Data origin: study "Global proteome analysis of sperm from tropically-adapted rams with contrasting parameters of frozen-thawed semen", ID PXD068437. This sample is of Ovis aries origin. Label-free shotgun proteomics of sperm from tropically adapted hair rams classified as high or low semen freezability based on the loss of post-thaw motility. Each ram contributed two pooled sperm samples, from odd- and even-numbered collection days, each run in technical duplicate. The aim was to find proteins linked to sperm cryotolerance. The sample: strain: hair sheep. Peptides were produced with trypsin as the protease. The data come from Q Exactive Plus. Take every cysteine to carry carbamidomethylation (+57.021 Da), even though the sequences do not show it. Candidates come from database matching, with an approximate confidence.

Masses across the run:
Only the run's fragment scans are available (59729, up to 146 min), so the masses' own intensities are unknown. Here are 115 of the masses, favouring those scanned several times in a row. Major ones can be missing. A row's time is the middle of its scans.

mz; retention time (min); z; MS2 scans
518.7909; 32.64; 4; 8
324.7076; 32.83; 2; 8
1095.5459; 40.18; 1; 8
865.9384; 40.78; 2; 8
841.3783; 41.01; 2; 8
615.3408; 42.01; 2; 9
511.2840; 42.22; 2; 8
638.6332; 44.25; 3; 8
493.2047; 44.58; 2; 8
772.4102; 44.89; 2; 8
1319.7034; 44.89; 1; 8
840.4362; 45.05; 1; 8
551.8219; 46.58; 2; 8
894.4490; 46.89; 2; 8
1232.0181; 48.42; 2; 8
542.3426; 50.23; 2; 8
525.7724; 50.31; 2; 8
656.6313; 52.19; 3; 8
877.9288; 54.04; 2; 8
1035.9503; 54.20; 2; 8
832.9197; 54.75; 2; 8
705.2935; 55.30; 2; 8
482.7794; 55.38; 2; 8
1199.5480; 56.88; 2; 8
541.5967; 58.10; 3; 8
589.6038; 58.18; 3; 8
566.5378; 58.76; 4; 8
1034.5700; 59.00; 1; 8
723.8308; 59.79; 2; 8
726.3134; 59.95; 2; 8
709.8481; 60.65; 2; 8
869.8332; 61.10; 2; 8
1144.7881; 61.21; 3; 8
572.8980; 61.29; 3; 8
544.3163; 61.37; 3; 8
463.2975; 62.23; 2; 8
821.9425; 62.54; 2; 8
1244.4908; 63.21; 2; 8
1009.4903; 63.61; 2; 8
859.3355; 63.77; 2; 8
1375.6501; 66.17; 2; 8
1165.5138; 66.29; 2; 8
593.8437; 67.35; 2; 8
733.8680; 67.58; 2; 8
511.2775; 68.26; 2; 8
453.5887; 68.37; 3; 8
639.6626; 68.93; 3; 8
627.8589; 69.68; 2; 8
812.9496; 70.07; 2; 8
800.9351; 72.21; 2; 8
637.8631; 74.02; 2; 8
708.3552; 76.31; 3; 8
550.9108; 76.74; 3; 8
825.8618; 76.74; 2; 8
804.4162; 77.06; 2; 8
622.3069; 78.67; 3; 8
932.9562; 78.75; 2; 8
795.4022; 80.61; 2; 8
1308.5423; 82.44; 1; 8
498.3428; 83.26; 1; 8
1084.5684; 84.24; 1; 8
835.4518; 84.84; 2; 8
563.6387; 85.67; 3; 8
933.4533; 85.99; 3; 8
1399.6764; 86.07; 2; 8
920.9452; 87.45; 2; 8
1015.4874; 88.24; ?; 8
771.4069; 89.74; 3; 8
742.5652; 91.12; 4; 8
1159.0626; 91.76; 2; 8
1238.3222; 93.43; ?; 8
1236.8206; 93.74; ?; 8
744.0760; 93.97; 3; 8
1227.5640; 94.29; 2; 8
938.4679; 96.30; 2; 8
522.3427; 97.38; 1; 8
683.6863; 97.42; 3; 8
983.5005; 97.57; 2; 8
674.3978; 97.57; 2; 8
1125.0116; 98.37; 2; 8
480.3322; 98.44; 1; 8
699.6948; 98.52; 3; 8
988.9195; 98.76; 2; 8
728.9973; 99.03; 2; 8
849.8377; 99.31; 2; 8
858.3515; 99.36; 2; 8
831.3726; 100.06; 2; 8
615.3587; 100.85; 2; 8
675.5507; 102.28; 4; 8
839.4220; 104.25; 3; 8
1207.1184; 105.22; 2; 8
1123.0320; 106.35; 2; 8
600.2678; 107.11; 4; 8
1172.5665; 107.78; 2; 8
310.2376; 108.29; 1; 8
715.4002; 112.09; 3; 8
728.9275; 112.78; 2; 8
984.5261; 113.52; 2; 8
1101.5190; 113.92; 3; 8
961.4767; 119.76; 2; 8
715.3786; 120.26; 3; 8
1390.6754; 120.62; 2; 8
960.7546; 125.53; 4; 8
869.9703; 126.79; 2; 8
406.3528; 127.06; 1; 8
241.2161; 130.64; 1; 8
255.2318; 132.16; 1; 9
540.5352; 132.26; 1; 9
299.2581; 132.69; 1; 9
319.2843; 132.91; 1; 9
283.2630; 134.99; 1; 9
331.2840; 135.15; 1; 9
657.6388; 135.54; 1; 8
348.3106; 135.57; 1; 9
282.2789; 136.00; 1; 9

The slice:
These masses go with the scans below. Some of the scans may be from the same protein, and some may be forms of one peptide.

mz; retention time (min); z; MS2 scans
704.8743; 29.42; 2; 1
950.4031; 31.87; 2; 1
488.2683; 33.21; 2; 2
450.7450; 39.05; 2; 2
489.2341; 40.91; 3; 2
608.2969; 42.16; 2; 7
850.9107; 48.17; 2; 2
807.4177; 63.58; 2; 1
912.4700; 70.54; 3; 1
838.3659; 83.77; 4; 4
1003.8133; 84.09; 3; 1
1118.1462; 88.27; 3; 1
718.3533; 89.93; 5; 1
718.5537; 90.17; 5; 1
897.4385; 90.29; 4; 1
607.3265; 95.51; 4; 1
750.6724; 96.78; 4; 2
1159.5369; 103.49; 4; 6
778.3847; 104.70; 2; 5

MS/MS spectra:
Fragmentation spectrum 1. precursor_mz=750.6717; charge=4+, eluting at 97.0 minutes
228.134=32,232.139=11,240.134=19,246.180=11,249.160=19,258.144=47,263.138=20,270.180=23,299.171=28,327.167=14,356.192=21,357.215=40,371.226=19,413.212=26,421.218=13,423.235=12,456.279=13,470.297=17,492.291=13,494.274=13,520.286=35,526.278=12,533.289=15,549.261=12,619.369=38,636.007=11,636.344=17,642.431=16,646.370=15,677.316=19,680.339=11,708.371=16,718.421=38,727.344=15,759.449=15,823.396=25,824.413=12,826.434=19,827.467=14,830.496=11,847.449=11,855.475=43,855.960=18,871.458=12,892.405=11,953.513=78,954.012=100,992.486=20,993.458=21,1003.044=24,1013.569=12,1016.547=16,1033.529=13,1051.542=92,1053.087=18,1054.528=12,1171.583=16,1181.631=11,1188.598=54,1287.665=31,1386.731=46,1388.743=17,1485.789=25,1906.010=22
Assignments: y2 = 246.18 | y8 = 826.43 | y10 = 1051.54 | y10^2 = 526.28 | y11 = 1188.60 | y12 = 1287.67 | y13 = 1386.73 | y14 = 1485.79 | y18 = 1906.01 | y18^2 = 953.51 | y18^3 = 636.01 | y19^2 = 1003.04 | b2 = 228.13 | b3 = 356.19 | b4 = 413.21 | y10-H2O = 1033.53 | y11-NH3 = 1171.58 | internal LSG-H2O = 240.13 | internal LSG = 258.14 | internal GLV = 270.18 | internal LQG = 299.17 | internal SGLV = 357.22 | internal GILS = 371.23 | internal PVSH = 421.22 | internal VSHV = 423.24 | internal PVSHV = 520.29 | y18^3+i = 636.34 | y18^2+i = 954.01
ID: NLQGILSGLVVPVSHVVVHPQFSTSGTVK [highly likely, 90%]

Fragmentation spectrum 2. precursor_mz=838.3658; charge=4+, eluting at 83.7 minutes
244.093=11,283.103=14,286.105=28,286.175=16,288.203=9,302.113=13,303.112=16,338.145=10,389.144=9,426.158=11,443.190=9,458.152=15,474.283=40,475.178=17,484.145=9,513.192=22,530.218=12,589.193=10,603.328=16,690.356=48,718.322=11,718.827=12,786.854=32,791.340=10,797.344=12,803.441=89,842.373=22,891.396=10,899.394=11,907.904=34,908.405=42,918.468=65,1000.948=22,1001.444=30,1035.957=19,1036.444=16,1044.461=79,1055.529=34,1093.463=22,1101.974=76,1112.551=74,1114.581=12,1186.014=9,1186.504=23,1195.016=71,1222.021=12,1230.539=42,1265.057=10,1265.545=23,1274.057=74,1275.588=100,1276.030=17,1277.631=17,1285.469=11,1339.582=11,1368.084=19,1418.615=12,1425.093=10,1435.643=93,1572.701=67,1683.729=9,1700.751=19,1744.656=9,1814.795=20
Assignments: y2 = 288.20 | y3 = 474.28 | y4 = 603.33 | y5 = 690.36 | y6 = 803.44 | y7 = 918.47 | y8 = 1055.53 | y9 = 1112.55 | y11 = 1435.64 | y11^2 = 718.32 | y12 = 1572.70 | y12^2 = 786.85 | y13 = 1700.75 | y14 = 1814.80 | y14^2 = 907.90 | y15^2 = 1000.95 | y16^2 = 1044.46 | y17^2 = 1101.97 | y18^2 = 1195.02 | y19^2 = 1230.54 | y20^2 = 1274.06 | y21^2 = 1339.58 | y22^2 = 1368.08 | y23^2 = 1425.09 | b3 = 286.18 | b9 = 891.40 | y11-NH3 = 1418.62 | y13-NH3 = 1683.73 | y13-NH3^2 = 842.37 | y14-NH3^2 = 899.39 | y16-NH3^2 = 1035.96 | y17-NH3^2 = 1093.46 | y18-H2O^2 = 1186.01 | y18-NH3^2 = 1186.50 | y19-NH3^2 = 1222.02 | y20-H2O^2 = 1265.06 | y20-NH3^2 = 1265.55 | internal EN = 244.09 | internal WD = 302.11 | internal NGM = 303.11 | internal WDS = 389.14 | internal QHC = 426.16 | y11^2+i = 718.83 | y14^2+i = 908.41 | y15^2+i = 1001.44
ID: VVSSENGMSAWDSWNQHCYGHDLSEWLR [almost certain, 99%]

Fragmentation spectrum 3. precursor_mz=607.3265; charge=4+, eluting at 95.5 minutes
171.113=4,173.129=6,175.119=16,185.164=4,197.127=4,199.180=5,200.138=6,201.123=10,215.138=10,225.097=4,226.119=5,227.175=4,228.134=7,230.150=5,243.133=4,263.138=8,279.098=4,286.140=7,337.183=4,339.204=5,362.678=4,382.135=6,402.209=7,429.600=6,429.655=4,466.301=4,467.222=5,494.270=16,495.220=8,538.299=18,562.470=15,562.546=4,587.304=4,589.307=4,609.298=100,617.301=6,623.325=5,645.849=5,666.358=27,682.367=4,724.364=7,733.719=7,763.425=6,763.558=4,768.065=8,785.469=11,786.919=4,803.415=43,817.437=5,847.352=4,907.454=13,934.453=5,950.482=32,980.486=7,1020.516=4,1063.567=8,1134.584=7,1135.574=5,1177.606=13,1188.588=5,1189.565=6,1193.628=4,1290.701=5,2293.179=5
Assignments: y1 = 175.12 | y4 = 538.30 | y5 = 666.36 | y6 = 803.42 | y6^2 = 402.21 | y7 = 950.48 | y8 = 1063.57 | y9 = 1177.61 | y9^2 = 589.31 | y10 = 1290.70 | y10^2 = 645.85 | b2 = 230.15 | b5 = 587.30 | b6 = 724.36 | b6^2 = 362.68 | b12^2 = 682.37 | y13-NH3^2 = 786.92 | internal EDH = 382.14 | internal LEDH = 495.22
ID: TKLEDHLEGIINIFHQYSIR [almost certain, 99%]

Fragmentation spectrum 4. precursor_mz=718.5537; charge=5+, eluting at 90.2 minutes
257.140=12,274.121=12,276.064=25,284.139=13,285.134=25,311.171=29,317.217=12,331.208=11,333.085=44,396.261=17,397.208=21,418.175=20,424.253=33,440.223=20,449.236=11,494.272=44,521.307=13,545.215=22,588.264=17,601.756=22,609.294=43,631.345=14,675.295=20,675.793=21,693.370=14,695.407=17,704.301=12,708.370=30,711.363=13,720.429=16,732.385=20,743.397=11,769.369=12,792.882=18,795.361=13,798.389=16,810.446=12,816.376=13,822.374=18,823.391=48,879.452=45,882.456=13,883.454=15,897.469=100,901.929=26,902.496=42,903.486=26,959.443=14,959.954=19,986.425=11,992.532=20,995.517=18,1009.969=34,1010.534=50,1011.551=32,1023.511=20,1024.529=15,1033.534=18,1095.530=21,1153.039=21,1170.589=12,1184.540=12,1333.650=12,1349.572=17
Assignments: y3 = 317.22 | y6 = 631.35 | y7 = 732.39 | y9 = 902.50 | y10 = 1033.53 | y11 = 1170.59 | y12 = 1333.65 | y14^2 = 792.88 | y16^2 = 901.93 | y17^2 = 959.44 | y18^2 = 1009.97 | b7 = 695.41 | b9 = 897.47 | b9^2 = 449.24 | b4-NH3 = 397.21 | b9-H2O = 879.45 | b10-H2O = 992.53 | internal CDG = 333.09
ID: VGEKPLADSILCDGLTDAFHNYHMGITAENVAK picked at isotope +2 [highly likely, 90%]

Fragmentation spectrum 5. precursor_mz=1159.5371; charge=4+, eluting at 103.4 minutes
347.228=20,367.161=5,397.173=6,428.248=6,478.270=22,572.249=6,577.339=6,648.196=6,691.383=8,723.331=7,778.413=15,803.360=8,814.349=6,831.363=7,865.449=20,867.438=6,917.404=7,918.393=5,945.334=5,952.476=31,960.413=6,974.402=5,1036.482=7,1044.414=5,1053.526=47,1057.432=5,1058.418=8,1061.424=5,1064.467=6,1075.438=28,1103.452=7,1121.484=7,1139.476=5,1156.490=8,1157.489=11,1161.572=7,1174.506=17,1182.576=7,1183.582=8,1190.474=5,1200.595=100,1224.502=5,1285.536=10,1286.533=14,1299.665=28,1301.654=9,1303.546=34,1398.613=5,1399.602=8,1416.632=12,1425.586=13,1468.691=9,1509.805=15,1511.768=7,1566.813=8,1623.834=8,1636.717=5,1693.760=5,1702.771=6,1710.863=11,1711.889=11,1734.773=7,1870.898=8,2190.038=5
Assignments: none made
ID: no reliable match

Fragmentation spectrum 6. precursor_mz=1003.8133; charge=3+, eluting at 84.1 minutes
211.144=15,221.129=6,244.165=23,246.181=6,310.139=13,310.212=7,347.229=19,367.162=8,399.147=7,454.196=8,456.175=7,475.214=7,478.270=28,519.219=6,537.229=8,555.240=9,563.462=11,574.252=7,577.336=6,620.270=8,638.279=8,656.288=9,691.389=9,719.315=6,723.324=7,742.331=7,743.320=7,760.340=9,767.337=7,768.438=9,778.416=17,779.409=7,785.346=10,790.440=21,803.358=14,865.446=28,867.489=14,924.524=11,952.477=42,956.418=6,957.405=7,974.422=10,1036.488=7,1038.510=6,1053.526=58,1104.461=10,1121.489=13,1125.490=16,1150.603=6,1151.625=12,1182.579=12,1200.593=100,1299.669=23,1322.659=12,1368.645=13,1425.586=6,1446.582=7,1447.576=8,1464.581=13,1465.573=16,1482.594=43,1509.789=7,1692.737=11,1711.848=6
Assignments: none made
ID: not identified

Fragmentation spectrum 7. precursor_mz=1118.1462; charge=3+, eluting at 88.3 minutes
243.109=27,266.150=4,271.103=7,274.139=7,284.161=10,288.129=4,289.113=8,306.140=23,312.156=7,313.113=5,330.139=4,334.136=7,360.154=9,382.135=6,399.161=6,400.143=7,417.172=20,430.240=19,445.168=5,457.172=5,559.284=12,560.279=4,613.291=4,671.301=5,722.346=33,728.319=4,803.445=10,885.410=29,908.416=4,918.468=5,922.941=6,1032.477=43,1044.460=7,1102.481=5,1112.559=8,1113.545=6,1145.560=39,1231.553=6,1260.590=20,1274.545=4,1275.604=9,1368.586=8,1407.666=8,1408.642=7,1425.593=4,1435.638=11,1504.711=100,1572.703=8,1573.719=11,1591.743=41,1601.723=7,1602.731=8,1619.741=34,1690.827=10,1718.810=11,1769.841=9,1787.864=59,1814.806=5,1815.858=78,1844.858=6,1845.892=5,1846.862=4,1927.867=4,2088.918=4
Assignments: y6 = 803.45 | y7 = 918.47 | y9 = 1112.56 | y10 = 1275.60 | y11 = 1435.64 | y12 = 1572.70 | y14 = 1814.81 | y16^2 = 1044.46 | y23^2 = 1425.59 | y12+i = 1573.72
ID: VVSSEN[Deamidated]GMSAWDSWNQHCYGHDLSEWLR picked at isotope +1 [more likely than not, 65%]; VVSSENGMSAWDSWN[Deamidated]QHCYGHDLSEWLR picked at isotope +1 [less likely, 20%]; VVSSENGMSAWDSWNQ[Deamidated]HCYGHDLSEWLR picked at isotope +1 [less likely, 5%]

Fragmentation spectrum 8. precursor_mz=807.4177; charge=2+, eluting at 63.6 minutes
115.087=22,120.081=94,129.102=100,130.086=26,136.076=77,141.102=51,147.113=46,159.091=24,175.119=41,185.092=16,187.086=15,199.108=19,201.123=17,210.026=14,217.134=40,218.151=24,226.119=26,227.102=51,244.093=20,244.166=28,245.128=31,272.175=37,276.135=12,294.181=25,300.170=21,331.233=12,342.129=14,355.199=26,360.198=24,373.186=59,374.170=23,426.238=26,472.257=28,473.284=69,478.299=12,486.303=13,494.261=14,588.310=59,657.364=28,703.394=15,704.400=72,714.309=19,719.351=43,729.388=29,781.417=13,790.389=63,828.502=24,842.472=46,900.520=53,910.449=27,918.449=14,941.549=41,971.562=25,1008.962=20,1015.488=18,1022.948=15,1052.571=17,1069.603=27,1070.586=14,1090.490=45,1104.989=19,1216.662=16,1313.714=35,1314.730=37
Assignments: y1 = 147.11 | y2 = 218.15 | y3 = 331.23 | y4 = 478.30 | y6 = 704.40 | y8 = 900.52 | y9 = 971.56 | b6 = 714.31 | b8 = 910.45 | y1-H2O = 129.10 | y1-NH3 = 130.09 | y2-NH3 = 201.12 | internal PVP = 294.18 | internal DPE = 342.13 | internal PEK = 355.20 | internal PEF = 374.17 | internal PEKA = 426.24 | immonium F = 120.08
ID: [Acetyl]-MDPEKAPVPEFLAK [highly likely, 90%]; MDPEK[Acetyl]APVPEFLAK [less likely, 10%]

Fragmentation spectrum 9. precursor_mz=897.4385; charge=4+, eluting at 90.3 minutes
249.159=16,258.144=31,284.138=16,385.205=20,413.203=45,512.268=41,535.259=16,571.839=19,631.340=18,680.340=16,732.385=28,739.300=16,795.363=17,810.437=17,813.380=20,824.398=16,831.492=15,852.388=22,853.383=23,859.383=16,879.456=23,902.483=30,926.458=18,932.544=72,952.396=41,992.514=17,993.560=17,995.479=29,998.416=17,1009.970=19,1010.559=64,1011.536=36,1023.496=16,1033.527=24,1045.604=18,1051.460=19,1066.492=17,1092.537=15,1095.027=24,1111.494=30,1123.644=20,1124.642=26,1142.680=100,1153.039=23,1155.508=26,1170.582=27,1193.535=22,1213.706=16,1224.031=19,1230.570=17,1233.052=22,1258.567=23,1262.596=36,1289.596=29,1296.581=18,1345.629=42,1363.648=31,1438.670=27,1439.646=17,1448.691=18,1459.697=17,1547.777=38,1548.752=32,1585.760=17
Assignments: y6 = 631.34 | y7 = 732.39 | y9 = 902.48 | y10 = 1033.53 | y11 = 1170.58 | y18^2 = 1009.97 | y20^2 = 1095.03 | y24^2 = 1345.63 | b8 = 810.44 | b10 = 1010.56 | b11 = 1123.64 | y22-NH3^2 = 1224.03 | b9-H2O = 879.46 | b14-NH3 = 1438.67 | a3 = 258.14 | b11+i = 1124.64
ID: VGEKPLADSILCDGLTDAFHNYHMGITAENVAK [highly likely, 90%]

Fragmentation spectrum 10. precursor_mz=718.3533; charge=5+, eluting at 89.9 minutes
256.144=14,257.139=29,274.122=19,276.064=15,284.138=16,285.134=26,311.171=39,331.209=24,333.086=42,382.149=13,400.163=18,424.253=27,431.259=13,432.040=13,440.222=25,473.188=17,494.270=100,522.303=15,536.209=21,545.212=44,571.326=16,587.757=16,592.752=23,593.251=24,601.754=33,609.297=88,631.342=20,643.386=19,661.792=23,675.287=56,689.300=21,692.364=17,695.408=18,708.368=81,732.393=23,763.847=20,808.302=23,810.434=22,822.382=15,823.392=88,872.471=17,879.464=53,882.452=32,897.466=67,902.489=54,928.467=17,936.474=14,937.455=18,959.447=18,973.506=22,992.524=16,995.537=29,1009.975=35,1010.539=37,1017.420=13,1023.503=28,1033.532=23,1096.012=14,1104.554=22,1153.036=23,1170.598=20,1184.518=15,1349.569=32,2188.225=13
Assignments: y4 = 431.26 | y6 = 631.34 | y7 = 732.39 | y9 = 902.49 | y10 = 1033.53 | y11 = 1170.60 | y17^2 = 959.45 | y18^2 = 1009.98 | b5^2 = 256.14 | b7 = 695.41 | b8 = 810.43 | b9 = 897.47 | b10 = 1010.54 | b18^2 = 928.47 | b5-NH3 = 494.27 | b9-H2O = 879.46 | b10-H2O = 992.52 | internal CDG = 333.09
ID: VGEKPLADSILCDGLTDAFHNYHMGITAENVAK picked at isotope +1 [highly likely, 90%]

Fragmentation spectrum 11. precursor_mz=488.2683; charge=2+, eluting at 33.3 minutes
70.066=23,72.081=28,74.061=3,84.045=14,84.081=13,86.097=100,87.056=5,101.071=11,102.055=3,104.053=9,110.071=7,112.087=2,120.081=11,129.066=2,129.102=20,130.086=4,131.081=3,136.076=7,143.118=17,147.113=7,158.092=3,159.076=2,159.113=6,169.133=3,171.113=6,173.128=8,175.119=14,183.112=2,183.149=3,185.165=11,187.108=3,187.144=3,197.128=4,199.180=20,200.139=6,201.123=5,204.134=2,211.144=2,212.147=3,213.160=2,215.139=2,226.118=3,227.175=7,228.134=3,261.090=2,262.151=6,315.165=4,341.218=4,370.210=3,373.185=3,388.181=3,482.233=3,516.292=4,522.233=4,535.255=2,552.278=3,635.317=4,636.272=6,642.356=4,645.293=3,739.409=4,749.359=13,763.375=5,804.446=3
Assignments: y1 = 175.12 | y2 = 262.15 | y4 = 522.23 | y5 = 635.32 | y6 = 763.38 | b2 = 213.16 | b3 = 341.22 | y1-NH3 = 158.09 | y3-H2O = 373.19 | a2 = 185.17 | immonium V = 72.08 | immonium E-H2O = 84.05 | immonium L/I = 86.10 | immonium Q = 101.07 | immonium E = 102.06 | immonium M = 104.05 | immonium R-NH3 = 112.09
ID: LVQLMESR [almost certain, 99%]

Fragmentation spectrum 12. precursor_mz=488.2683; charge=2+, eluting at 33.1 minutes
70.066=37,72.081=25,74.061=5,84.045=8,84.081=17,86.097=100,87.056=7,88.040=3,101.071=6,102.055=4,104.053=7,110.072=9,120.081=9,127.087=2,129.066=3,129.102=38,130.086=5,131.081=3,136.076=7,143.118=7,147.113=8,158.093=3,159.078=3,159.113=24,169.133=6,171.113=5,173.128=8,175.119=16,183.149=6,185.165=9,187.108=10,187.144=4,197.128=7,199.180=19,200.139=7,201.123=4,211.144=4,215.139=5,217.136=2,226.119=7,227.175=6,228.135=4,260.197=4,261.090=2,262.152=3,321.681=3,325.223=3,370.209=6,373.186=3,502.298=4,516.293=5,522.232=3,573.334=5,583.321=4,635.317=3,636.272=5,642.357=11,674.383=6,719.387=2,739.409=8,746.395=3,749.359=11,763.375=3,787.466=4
The same precursor as scan 11 and at about the same time. Shared peaks include scan 11's y1, y2, y4, y5 and y6.
Assignments: y1 = 175.12 | y2 = 262.15 | y4 = 522.23 | y5 = 635.32 | y6 = 763.38 | y1-NH3 = 158.09 | y3-H2O = 373.19 | a2 = 185.17 | immonium V = 72.08 | immonium E-H2O = 84.05 | immonium L/I = 86.10 | immonium Q = 101.07 | immonium E = 102.06 | immonium M = 104.05
ID: LVQLMESR [almost certain, 99%]

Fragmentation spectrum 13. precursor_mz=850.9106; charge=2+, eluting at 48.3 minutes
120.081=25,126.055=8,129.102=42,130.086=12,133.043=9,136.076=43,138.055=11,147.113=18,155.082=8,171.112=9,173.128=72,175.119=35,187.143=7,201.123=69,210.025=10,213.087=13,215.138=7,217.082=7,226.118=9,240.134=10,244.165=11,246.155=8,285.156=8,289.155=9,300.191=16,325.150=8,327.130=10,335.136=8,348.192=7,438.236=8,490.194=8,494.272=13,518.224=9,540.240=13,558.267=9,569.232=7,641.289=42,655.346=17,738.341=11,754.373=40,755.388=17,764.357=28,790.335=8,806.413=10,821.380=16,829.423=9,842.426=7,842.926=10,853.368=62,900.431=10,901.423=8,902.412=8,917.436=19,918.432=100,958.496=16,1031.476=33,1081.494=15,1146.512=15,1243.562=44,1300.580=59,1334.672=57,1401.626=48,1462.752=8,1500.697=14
Assignments: y1 = 175.12 | y4 = 540.24 | y5 = 641.29 | y6 = 754.37 | y7 = 917.44 | y8 = 1031.48 | y9 = 1146.51 | y10 = 1243.56 | y11 = 1300.58 | y12 = 1401.63 | y13 = 1500.70 | b2 = 201.12 | b3 = 300.19 | a2 = 173.13 | internal GP = 155.08 | internal IT-CO = 187.14 | internal PD = 213.09 | internal IT = 215.14 | internal PDN = 327.13 | internal PDNY = 490.19 | immonium Y = 136.08
ID: SIVTGPDNYITSYDR [almost certain, 99%]

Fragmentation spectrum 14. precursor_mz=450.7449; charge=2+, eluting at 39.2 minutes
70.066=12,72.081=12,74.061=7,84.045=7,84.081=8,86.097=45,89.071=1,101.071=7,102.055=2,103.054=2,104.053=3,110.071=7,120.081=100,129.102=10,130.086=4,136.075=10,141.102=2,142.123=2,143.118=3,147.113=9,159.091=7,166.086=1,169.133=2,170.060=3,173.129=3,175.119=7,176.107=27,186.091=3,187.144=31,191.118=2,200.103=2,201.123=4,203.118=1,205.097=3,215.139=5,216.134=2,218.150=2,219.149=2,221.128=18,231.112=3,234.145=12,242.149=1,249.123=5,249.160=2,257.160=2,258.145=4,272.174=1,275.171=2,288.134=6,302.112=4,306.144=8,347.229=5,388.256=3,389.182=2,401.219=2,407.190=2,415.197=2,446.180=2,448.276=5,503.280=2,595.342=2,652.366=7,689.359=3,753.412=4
Assignments: y1 = 147.11 | y2 = 234.15 | y3 = 347.23 | y4 = 448.28 | y5 = 595.34 | y6 = 652.37 | y7 = 753.41 | b2 = 249.12 | b3 = 306.14 | y1-H2O = 129.10 | y1-NH3 = 130.09 | y2-H2O = 216.13 | b2-H2O = 231.11 | b3-H2O = 288.13 | a2 = 221.13 | internal LS-CO = 173.13 | internal TL-CO = 187.14 | internal LS = 201.12 | internal GF = 205.10 | internal TL = 215.14 | internal TGFT = 407.19 | immonium T = 74.06 | immonium K-NH3 = 84.08 | immonium L/I = 86.10 | immonium F = 120.08
ID: FTGFTLSK [almost certain, 99%]

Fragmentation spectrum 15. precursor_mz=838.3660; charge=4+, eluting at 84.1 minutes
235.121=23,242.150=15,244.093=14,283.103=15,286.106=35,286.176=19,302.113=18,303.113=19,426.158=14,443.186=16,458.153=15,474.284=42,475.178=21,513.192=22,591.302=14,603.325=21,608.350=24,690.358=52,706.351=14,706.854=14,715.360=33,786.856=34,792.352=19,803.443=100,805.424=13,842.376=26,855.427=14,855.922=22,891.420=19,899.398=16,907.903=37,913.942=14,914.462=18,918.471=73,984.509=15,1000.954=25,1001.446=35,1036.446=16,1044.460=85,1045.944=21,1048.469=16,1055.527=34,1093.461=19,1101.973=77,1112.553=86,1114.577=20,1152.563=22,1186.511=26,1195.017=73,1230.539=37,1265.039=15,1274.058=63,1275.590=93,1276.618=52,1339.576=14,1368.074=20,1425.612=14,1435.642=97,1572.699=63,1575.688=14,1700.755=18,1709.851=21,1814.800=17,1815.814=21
Same precursor as scan 2 and at about the same time. The peaks in common include scan 2's y15^2, y16^2, y17^2, y18^2, y19^2, y20^2, y21^2 and y22^2.
Assignments: y3 = 474.28 | y4 = 603.33 | y5 = 690.36 | y6 = 803.44 | y7 = 918.47 | y8 = 1055.53 | y9 = 1112.55 | y11 = 1435.64 | y12 = 1572.70 | y12^2 = 786.86 | y13 = 1700.76 | y14 = 1814.80 | y14^2 = 907.90 | y15^2 = 1000.95 | y16^2 = 1044.46 | y17^2 = 1101.97 | y18^2 = 1195.02 | y19^2 = 1230.54 | y20^2 = 1274.06 | y21^2 = 1339.58 | y22^2 = 1368.07 | b3 = 286.18 | y13-NH3^2 = 842.38 | y14-NH3^2 = 899.40 | y17-NH3^2 = 1093.46 | y18-NH3^2 = 1186.51 | y20-H2O^2 = 1265.04 | internal EN = 244.09 | internal WD = 302.11 | internal NGM = 303.11 | internal QHC = 426.16 | y14+i = 1815.81
ID: VVSSENGMSAWDSWNQHCYGHDLSEWLR [almost certain, 99%]

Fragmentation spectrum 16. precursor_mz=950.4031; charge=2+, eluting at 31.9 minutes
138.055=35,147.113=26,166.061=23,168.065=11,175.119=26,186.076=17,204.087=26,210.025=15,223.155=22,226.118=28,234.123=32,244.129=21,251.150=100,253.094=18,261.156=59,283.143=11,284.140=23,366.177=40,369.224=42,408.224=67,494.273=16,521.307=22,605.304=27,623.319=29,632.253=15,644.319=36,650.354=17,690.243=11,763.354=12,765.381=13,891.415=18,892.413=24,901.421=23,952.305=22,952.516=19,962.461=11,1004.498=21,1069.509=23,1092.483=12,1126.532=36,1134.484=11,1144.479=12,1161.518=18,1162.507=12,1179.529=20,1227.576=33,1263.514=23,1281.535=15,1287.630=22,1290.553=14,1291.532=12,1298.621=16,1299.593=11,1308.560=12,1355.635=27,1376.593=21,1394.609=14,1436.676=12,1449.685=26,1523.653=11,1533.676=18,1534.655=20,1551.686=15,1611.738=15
Assignments: none made
ID: no confident match

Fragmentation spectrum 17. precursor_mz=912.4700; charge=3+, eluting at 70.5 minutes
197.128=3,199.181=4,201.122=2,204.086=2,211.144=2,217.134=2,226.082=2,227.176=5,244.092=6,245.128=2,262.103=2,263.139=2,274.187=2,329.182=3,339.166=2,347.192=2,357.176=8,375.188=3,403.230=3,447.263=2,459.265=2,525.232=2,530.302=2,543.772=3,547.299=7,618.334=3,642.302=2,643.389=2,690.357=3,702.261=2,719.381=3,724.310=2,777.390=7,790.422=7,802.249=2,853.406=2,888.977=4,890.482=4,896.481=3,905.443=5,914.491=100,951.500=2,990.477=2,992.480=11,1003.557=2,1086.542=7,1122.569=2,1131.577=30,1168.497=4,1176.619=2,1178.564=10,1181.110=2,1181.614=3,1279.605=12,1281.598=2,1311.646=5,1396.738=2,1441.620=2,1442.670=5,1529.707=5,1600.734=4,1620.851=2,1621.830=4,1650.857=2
Assignments: y5 = 459.27 | y6 = 530.30 | y7 = 643.39 | y11 = 1086.54 | y11^2 = 543.77 | y17 = 1620.85 | y18^2 = 888.98 | y22^2 = 1131.58 | y23^2 = 1181.11 | b3 = 262.10 | b4 = 375.19 | y22-H2O^2 = 1122.57 | b3-H2O = 244.09 | b4-H2O = 357.18 | a4 = 347.19 | internal PSWDR = 642.30 | y23^2+i = 1181.61
ID: SSSLVPSWDRPVLPGAPGCELAGGVAR [highly likely, 90%]

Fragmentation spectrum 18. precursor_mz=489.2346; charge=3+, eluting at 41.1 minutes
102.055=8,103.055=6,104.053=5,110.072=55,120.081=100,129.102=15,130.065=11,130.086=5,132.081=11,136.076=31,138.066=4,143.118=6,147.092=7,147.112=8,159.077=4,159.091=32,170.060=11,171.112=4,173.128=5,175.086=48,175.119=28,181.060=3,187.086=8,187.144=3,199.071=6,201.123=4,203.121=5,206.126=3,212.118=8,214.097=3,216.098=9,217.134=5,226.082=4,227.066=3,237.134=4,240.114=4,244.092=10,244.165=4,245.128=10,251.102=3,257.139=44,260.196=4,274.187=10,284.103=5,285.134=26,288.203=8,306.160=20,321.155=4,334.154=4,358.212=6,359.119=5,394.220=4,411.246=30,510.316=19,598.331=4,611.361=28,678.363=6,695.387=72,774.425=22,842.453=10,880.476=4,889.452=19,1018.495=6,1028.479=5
Assignments: y1 = 175.12 | y2 = 274.19 | y3 = 411.25 | y3^2 = 206.13 | y4 = 510.32 | y5 = 611.36 | y6 = 774.43 | y7 = 889.45 | y8 = 1018.50 | b2 = 334.15 | y3-NH3 = 394.22 | a2 = 306.16 | internal TV-CO = 173.13 | internal TV = 201.12 | internal NE-CO = 216.10 | internal NE-H2O = 226.08 | internal VH = 237.13 | internal NE = 244.09 | internal NED = 359.12 | immonium E = 102.06 | immonium H = 110.07 | immonium F = 120.08 | immonium Y = 136.08 | immonium W = 159.09
ID: FWNEDYTVHVR [almost certain, 99%]

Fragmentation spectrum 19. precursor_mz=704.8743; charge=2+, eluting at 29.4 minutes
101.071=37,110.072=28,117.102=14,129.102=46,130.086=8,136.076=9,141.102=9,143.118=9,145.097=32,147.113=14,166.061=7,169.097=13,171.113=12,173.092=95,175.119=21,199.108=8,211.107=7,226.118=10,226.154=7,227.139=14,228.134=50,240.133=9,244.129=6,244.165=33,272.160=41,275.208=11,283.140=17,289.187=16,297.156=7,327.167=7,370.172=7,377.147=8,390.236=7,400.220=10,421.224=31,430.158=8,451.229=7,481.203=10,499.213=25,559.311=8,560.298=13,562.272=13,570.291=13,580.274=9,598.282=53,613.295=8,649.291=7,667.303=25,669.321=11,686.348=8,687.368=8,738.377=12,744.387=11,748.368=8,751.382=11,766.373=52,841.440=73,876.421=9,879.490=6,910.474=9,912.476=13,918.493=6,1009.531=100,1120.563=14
Assignments: y1 = 147.11 | y2 = 244.17 | y5 = 559.31 | y7 = 687.37 | y8 = 744.39 | y9 = 841.44 | y9^2 = 421.22 | y10 = 912.48 | y11 = 1009.53 | b2 = 173.09 | b3 = 272.16 | b4 = 400.22 | y1-H2O = 129.10 | y1-NH3 = 130.09 | y2-H2O = 226.15 | y2-NH3 = 227.14 | y12-NH3 = 1120.56 | y12-H2O^2 = 560.30 | a2 = 145.10 | internal PA-CO = 141.10 | internal AV-CO = 143.12 | internal PA = 169.10 | internal AV = 171.11 | internal QP = 226.12 | internal VQ = 228.13 | internal APGG = 283.14 | internal QPA = 297.16 | internal PGGAS = 370.17 | internal PAPGGA = 451.23 | internal PGGASE = 499.21 | immonium Q = 101.07
ID: TAVQPAPGGASEVPK [almost certain, 99%]

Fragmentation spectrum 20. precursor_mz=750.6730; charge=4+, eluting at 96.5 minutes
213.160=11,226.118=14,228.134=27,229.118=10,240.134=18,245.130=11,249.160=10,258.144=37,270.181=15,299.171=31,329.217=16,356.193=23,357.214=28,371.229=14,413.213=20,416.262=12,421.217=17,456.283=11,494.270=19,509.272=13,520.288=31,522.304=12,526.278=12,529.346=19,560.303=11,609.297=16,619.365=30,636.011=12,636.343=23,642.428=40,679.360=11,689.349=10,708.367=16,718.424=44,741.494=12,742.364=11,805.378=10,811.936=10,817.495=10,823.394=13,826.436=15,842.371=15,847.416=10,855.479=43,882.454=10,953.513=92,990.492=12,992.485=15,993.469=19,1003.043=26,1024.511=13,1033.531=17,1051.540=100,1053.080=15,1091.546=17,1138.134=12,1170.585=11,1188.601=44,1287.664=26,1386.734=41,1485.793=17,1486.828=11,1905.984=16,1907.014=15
Same precursor as scan 1 and at about the same time. Shared peaks include that scan's y10^2, y11, y12, y13, y14, y18^2, y18^3 and y19^2.
Assignments: y7 = 679.36 | y8 = 826.44 | y10 = 1051.54 | y10^2 = 526.28 | y11 = 1188.60 | y12 = 1287.66 | y13 = 1386.73 | y14 = 1485.79 | y15^2 = 811.94 | y18^2 = 953.51 | y18^3 = 636.01 | y19^2 = 1003.04 | b2 = 228.13 | b3 = 356.19 | b4 = 413.21 | y3-H2O = 329.22 | y10-H2O = 1033.53 | y11-H2O = 1170.59 | b5-NH3 = 509.27 | internal LV = 213.16 | internal PQ = 226.12 | internal LSG-H2O = 240.13 | internal LSG = 258.14 | internal GLV = 270.18 | internal LQG = 299.17 | internal SGLV = 357.21 | internal GILS = 371.23 | internal PVSH = 421.22 | internal PVSHV = 520.29 | y18^3+i = 636.34
ID: NLQGILSGLVVPVSHVVVHPQFSTSGTVK [highly likely, 90%]

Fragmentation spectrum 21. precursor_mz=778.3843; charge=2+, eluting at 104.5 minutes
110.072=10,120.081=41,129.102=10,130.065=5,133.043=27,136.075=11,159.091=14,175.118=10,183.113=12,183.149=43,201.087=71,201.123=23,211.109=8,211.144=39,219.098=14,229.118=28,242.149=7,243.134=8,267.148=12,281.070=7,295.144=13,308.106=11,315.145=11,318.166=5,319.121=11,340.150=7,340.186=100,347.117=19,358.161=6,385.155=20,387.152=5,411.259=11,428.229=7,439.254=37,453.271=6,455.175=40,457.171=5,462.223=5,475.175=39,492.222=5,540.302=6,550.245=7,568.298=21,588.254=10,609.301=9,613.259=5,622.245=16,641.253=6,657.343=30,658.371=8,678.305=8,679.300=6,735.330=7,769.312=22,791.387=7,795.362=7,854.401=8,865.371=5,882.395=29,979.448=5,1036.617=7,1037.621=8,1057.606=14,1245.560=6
Assignments: none made
ID: unknown

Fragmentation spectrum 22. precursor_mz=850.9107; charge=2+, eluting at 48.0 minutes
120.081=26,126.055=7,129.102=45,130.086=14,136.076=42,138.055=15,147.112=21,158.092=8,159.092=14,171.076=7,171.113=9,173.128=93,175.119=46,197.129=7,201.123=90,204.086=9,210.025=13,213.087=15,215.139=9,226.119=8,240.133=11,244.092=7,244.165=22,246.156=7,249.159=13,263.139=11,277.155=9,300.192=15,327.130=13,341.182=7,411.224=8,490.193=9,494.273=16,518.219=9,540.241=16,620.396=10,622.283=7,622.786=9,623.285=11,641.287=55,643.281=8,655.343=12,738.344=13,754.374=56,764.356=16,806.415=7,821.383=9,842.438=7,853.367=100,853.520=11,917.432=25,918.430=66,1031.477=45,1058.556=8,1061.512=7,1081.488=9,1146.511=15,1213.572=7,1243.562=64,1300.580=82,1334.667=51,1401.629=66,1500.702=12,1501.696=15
Same precursor as scan 13 and at about the same time. The peaks in common include scan 13's y6, y7, y8, y9, y10, y11, y12 and y13.
Assignments: y1 = 175.12 | y4 = 540.24 | y5 = 641.29 | y6 = 754.37 | y7 = 917.43 | y8 = 1031.48 | y9 = 1146.51 | y10 = 1243.56 | y10^2 = 622.28 | y11 = 1300.58 | y12 = 1401.63 | y13 = 1500.70 | b2 = 201.12 | b3 = 300.19 | y1-NH3 = 158.09 | y5-H2O = 623.29 | a2 = 173.13 | internal IT-H2O = 197.13 | internal PD = 213.09 | internal IT = 215.14 | internal YI-CO = 249.16 | internal YI = 277.16 | internal PDN = 327.13 | internal PDNY = 490.19 | immonium Y = 136.08 | y10^2+i = 622.79 | y13+i = 1501.70
ID: SIVTGPDNYITSYDR [almost certain, 99%]

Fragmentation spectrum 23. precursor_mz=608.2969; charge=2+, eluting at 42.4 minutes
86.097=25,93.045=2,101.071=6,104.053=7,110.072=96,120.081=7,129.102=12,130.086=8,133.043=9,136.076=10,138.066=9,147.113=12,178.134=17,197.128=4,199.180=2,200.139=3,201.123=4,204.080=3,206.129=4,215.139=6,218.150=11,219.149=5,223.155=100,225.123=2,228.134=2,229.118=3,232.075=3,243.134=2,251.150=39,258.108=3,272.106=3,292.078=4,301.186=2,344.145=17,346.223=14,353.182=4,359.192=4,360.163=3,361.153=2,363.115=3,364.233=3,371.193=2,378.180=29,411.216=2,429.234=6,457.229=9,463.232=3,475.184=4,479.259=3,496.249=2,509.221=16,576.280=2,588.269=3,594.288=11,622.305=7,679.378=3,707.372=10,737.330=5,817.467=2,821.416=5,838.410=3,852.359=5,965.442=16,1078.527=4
Assignments: y1 = 147.11 | y2 = 218.15 | y3 = 378.18 | y4 = 509.22 | y5 = 622.31 | y6 = 737.33 | y7 = 852.36 | y8 = 965.44 | y9 = 1078.53 | b2 = 251.15 | b3 = 364.23 | b4 = 479.26 | b5 = 594.29 | b6 = 707.37 | b7 = 838.41 | y1-H2O = 129.10 | y1-NH3 = 130.09 | y2-H2O = 200.14 | y2-NH3 = 201.12 | y3-NH3 = 361.15 | y6-H2O^2 = 360.16 | b3-H2O = 346.22 | b5-H2O = 576.28 | a2 = 223.16 | a6 = 679.38 | internal CA-CO = 204.08 | internal LD = 229.12 | internal CA = 232.08 | internal MC = 292.08 | internal LDD = 344.15 | internal MCA = 363.12 | internal ILDD = 457.23 | internal DDIM = 475.18 | immonium L/I = 86.10 | immonium M = 104.05 | immonium H = 110.07 | immonium C(cam) = 133.04
ID: HILDDIMCAK [almost certain, 99%]

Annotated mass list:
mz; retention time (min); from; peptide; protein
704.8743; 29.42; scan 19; TAVQPAPGGASEVPK; Uncharacterized protein (A0AC11CN50)
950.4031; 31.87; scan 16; unknown; -
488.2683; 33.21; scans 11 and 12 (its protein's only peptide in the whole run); LVQLMESR; IQCF5 (rests on one peptide)
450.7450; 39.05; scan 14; FTGFTLSK; Ephrin-A1 (A0A6P7EKL5)
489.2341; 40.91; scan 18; FWNEDYTVHVR; Ephrin-A1 (A0A6P7EKL5)
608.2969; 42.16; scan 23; HILDDIMCAK; Uncharacterized protein (A0AC11CGU6)
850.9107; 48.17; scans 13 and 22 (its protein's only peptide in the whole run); SIVTGPDNYITSYDR; Uncharacterized protein (A0A836D4B6) (rests on one peptide)
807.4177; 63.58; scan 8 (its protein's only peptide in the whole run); [Acetyl]-MDPEKAPVPEFLAK (site uncertain); C5orf52 (rests on one peptide)
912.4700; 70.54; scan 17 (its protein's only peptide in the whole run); SSSLVPSWDRPVLPGAPGCELAGGVAR; ACTL10 (rests on one peptide)
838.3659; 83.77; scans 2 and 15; VVSSENGMSAWDSWNQHCYGHDLSEWLR; Uncharacterized protein (A0AC11CGU6)
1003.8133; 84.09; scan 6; unknown; -
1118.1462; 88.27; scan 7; VVSSEN[Deamidated]GMSAWDSWNQHCYGHDLSEWLR picked at isotope +1 (uncertain); Uncharacterized protein (A0AC11CGU6)
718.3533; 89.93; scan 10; VGEKPLADSILCDGLTDAFHNYHMGITAENVAK picked at isotope +1; Uncharacterized protein (A0A6P7EDZ0)
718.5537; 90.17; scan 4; VGEKPLADSILCDGLTDAFHNYHMGITAENVAK picked at isotope +2; Uncharacterized protein (A0A6P7EDZ0)
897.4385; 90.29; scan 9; VGEKPLADSILCDGLTDAFHNYHMGITAENVAK; Uncharacterized protein (A0A6P7EDZ0)
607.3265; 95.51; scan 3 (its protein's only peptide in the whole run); TKLEDHLEGIINIFHQYSIR; Protein S100 (A0A836D6Y9) (rests on one peptide)
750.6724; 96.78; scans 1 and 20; NLQGILSGLVVPVSHVVVHPQFSTSGTVK; Uncharacterized protein (A0AC11CN50)
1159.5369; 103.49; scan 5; unknown; -
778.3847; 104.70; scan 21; unknown; -

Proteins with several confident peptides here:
- Scans 1, 19 and 20: 2 peptides of Uncharacterized protein (LOC101115659, A0AC11CN50). These scans cover residues 47-61 and 132-160 of its 339 residues.
- Scans 2, 7, 15 and 23: 2 peptides of Uncharacterized protein (LOC101115856, A0AC11CGU6). These scans cover residues 112-121 and 123-150 of its 164 residues.
- Scans 14 and 18: 2 peptides of Ephrin-A1 (JEQ12_000946, A0A6P7EKL5). These scans cover residues 152-162 and 231-238 of its 325 residues.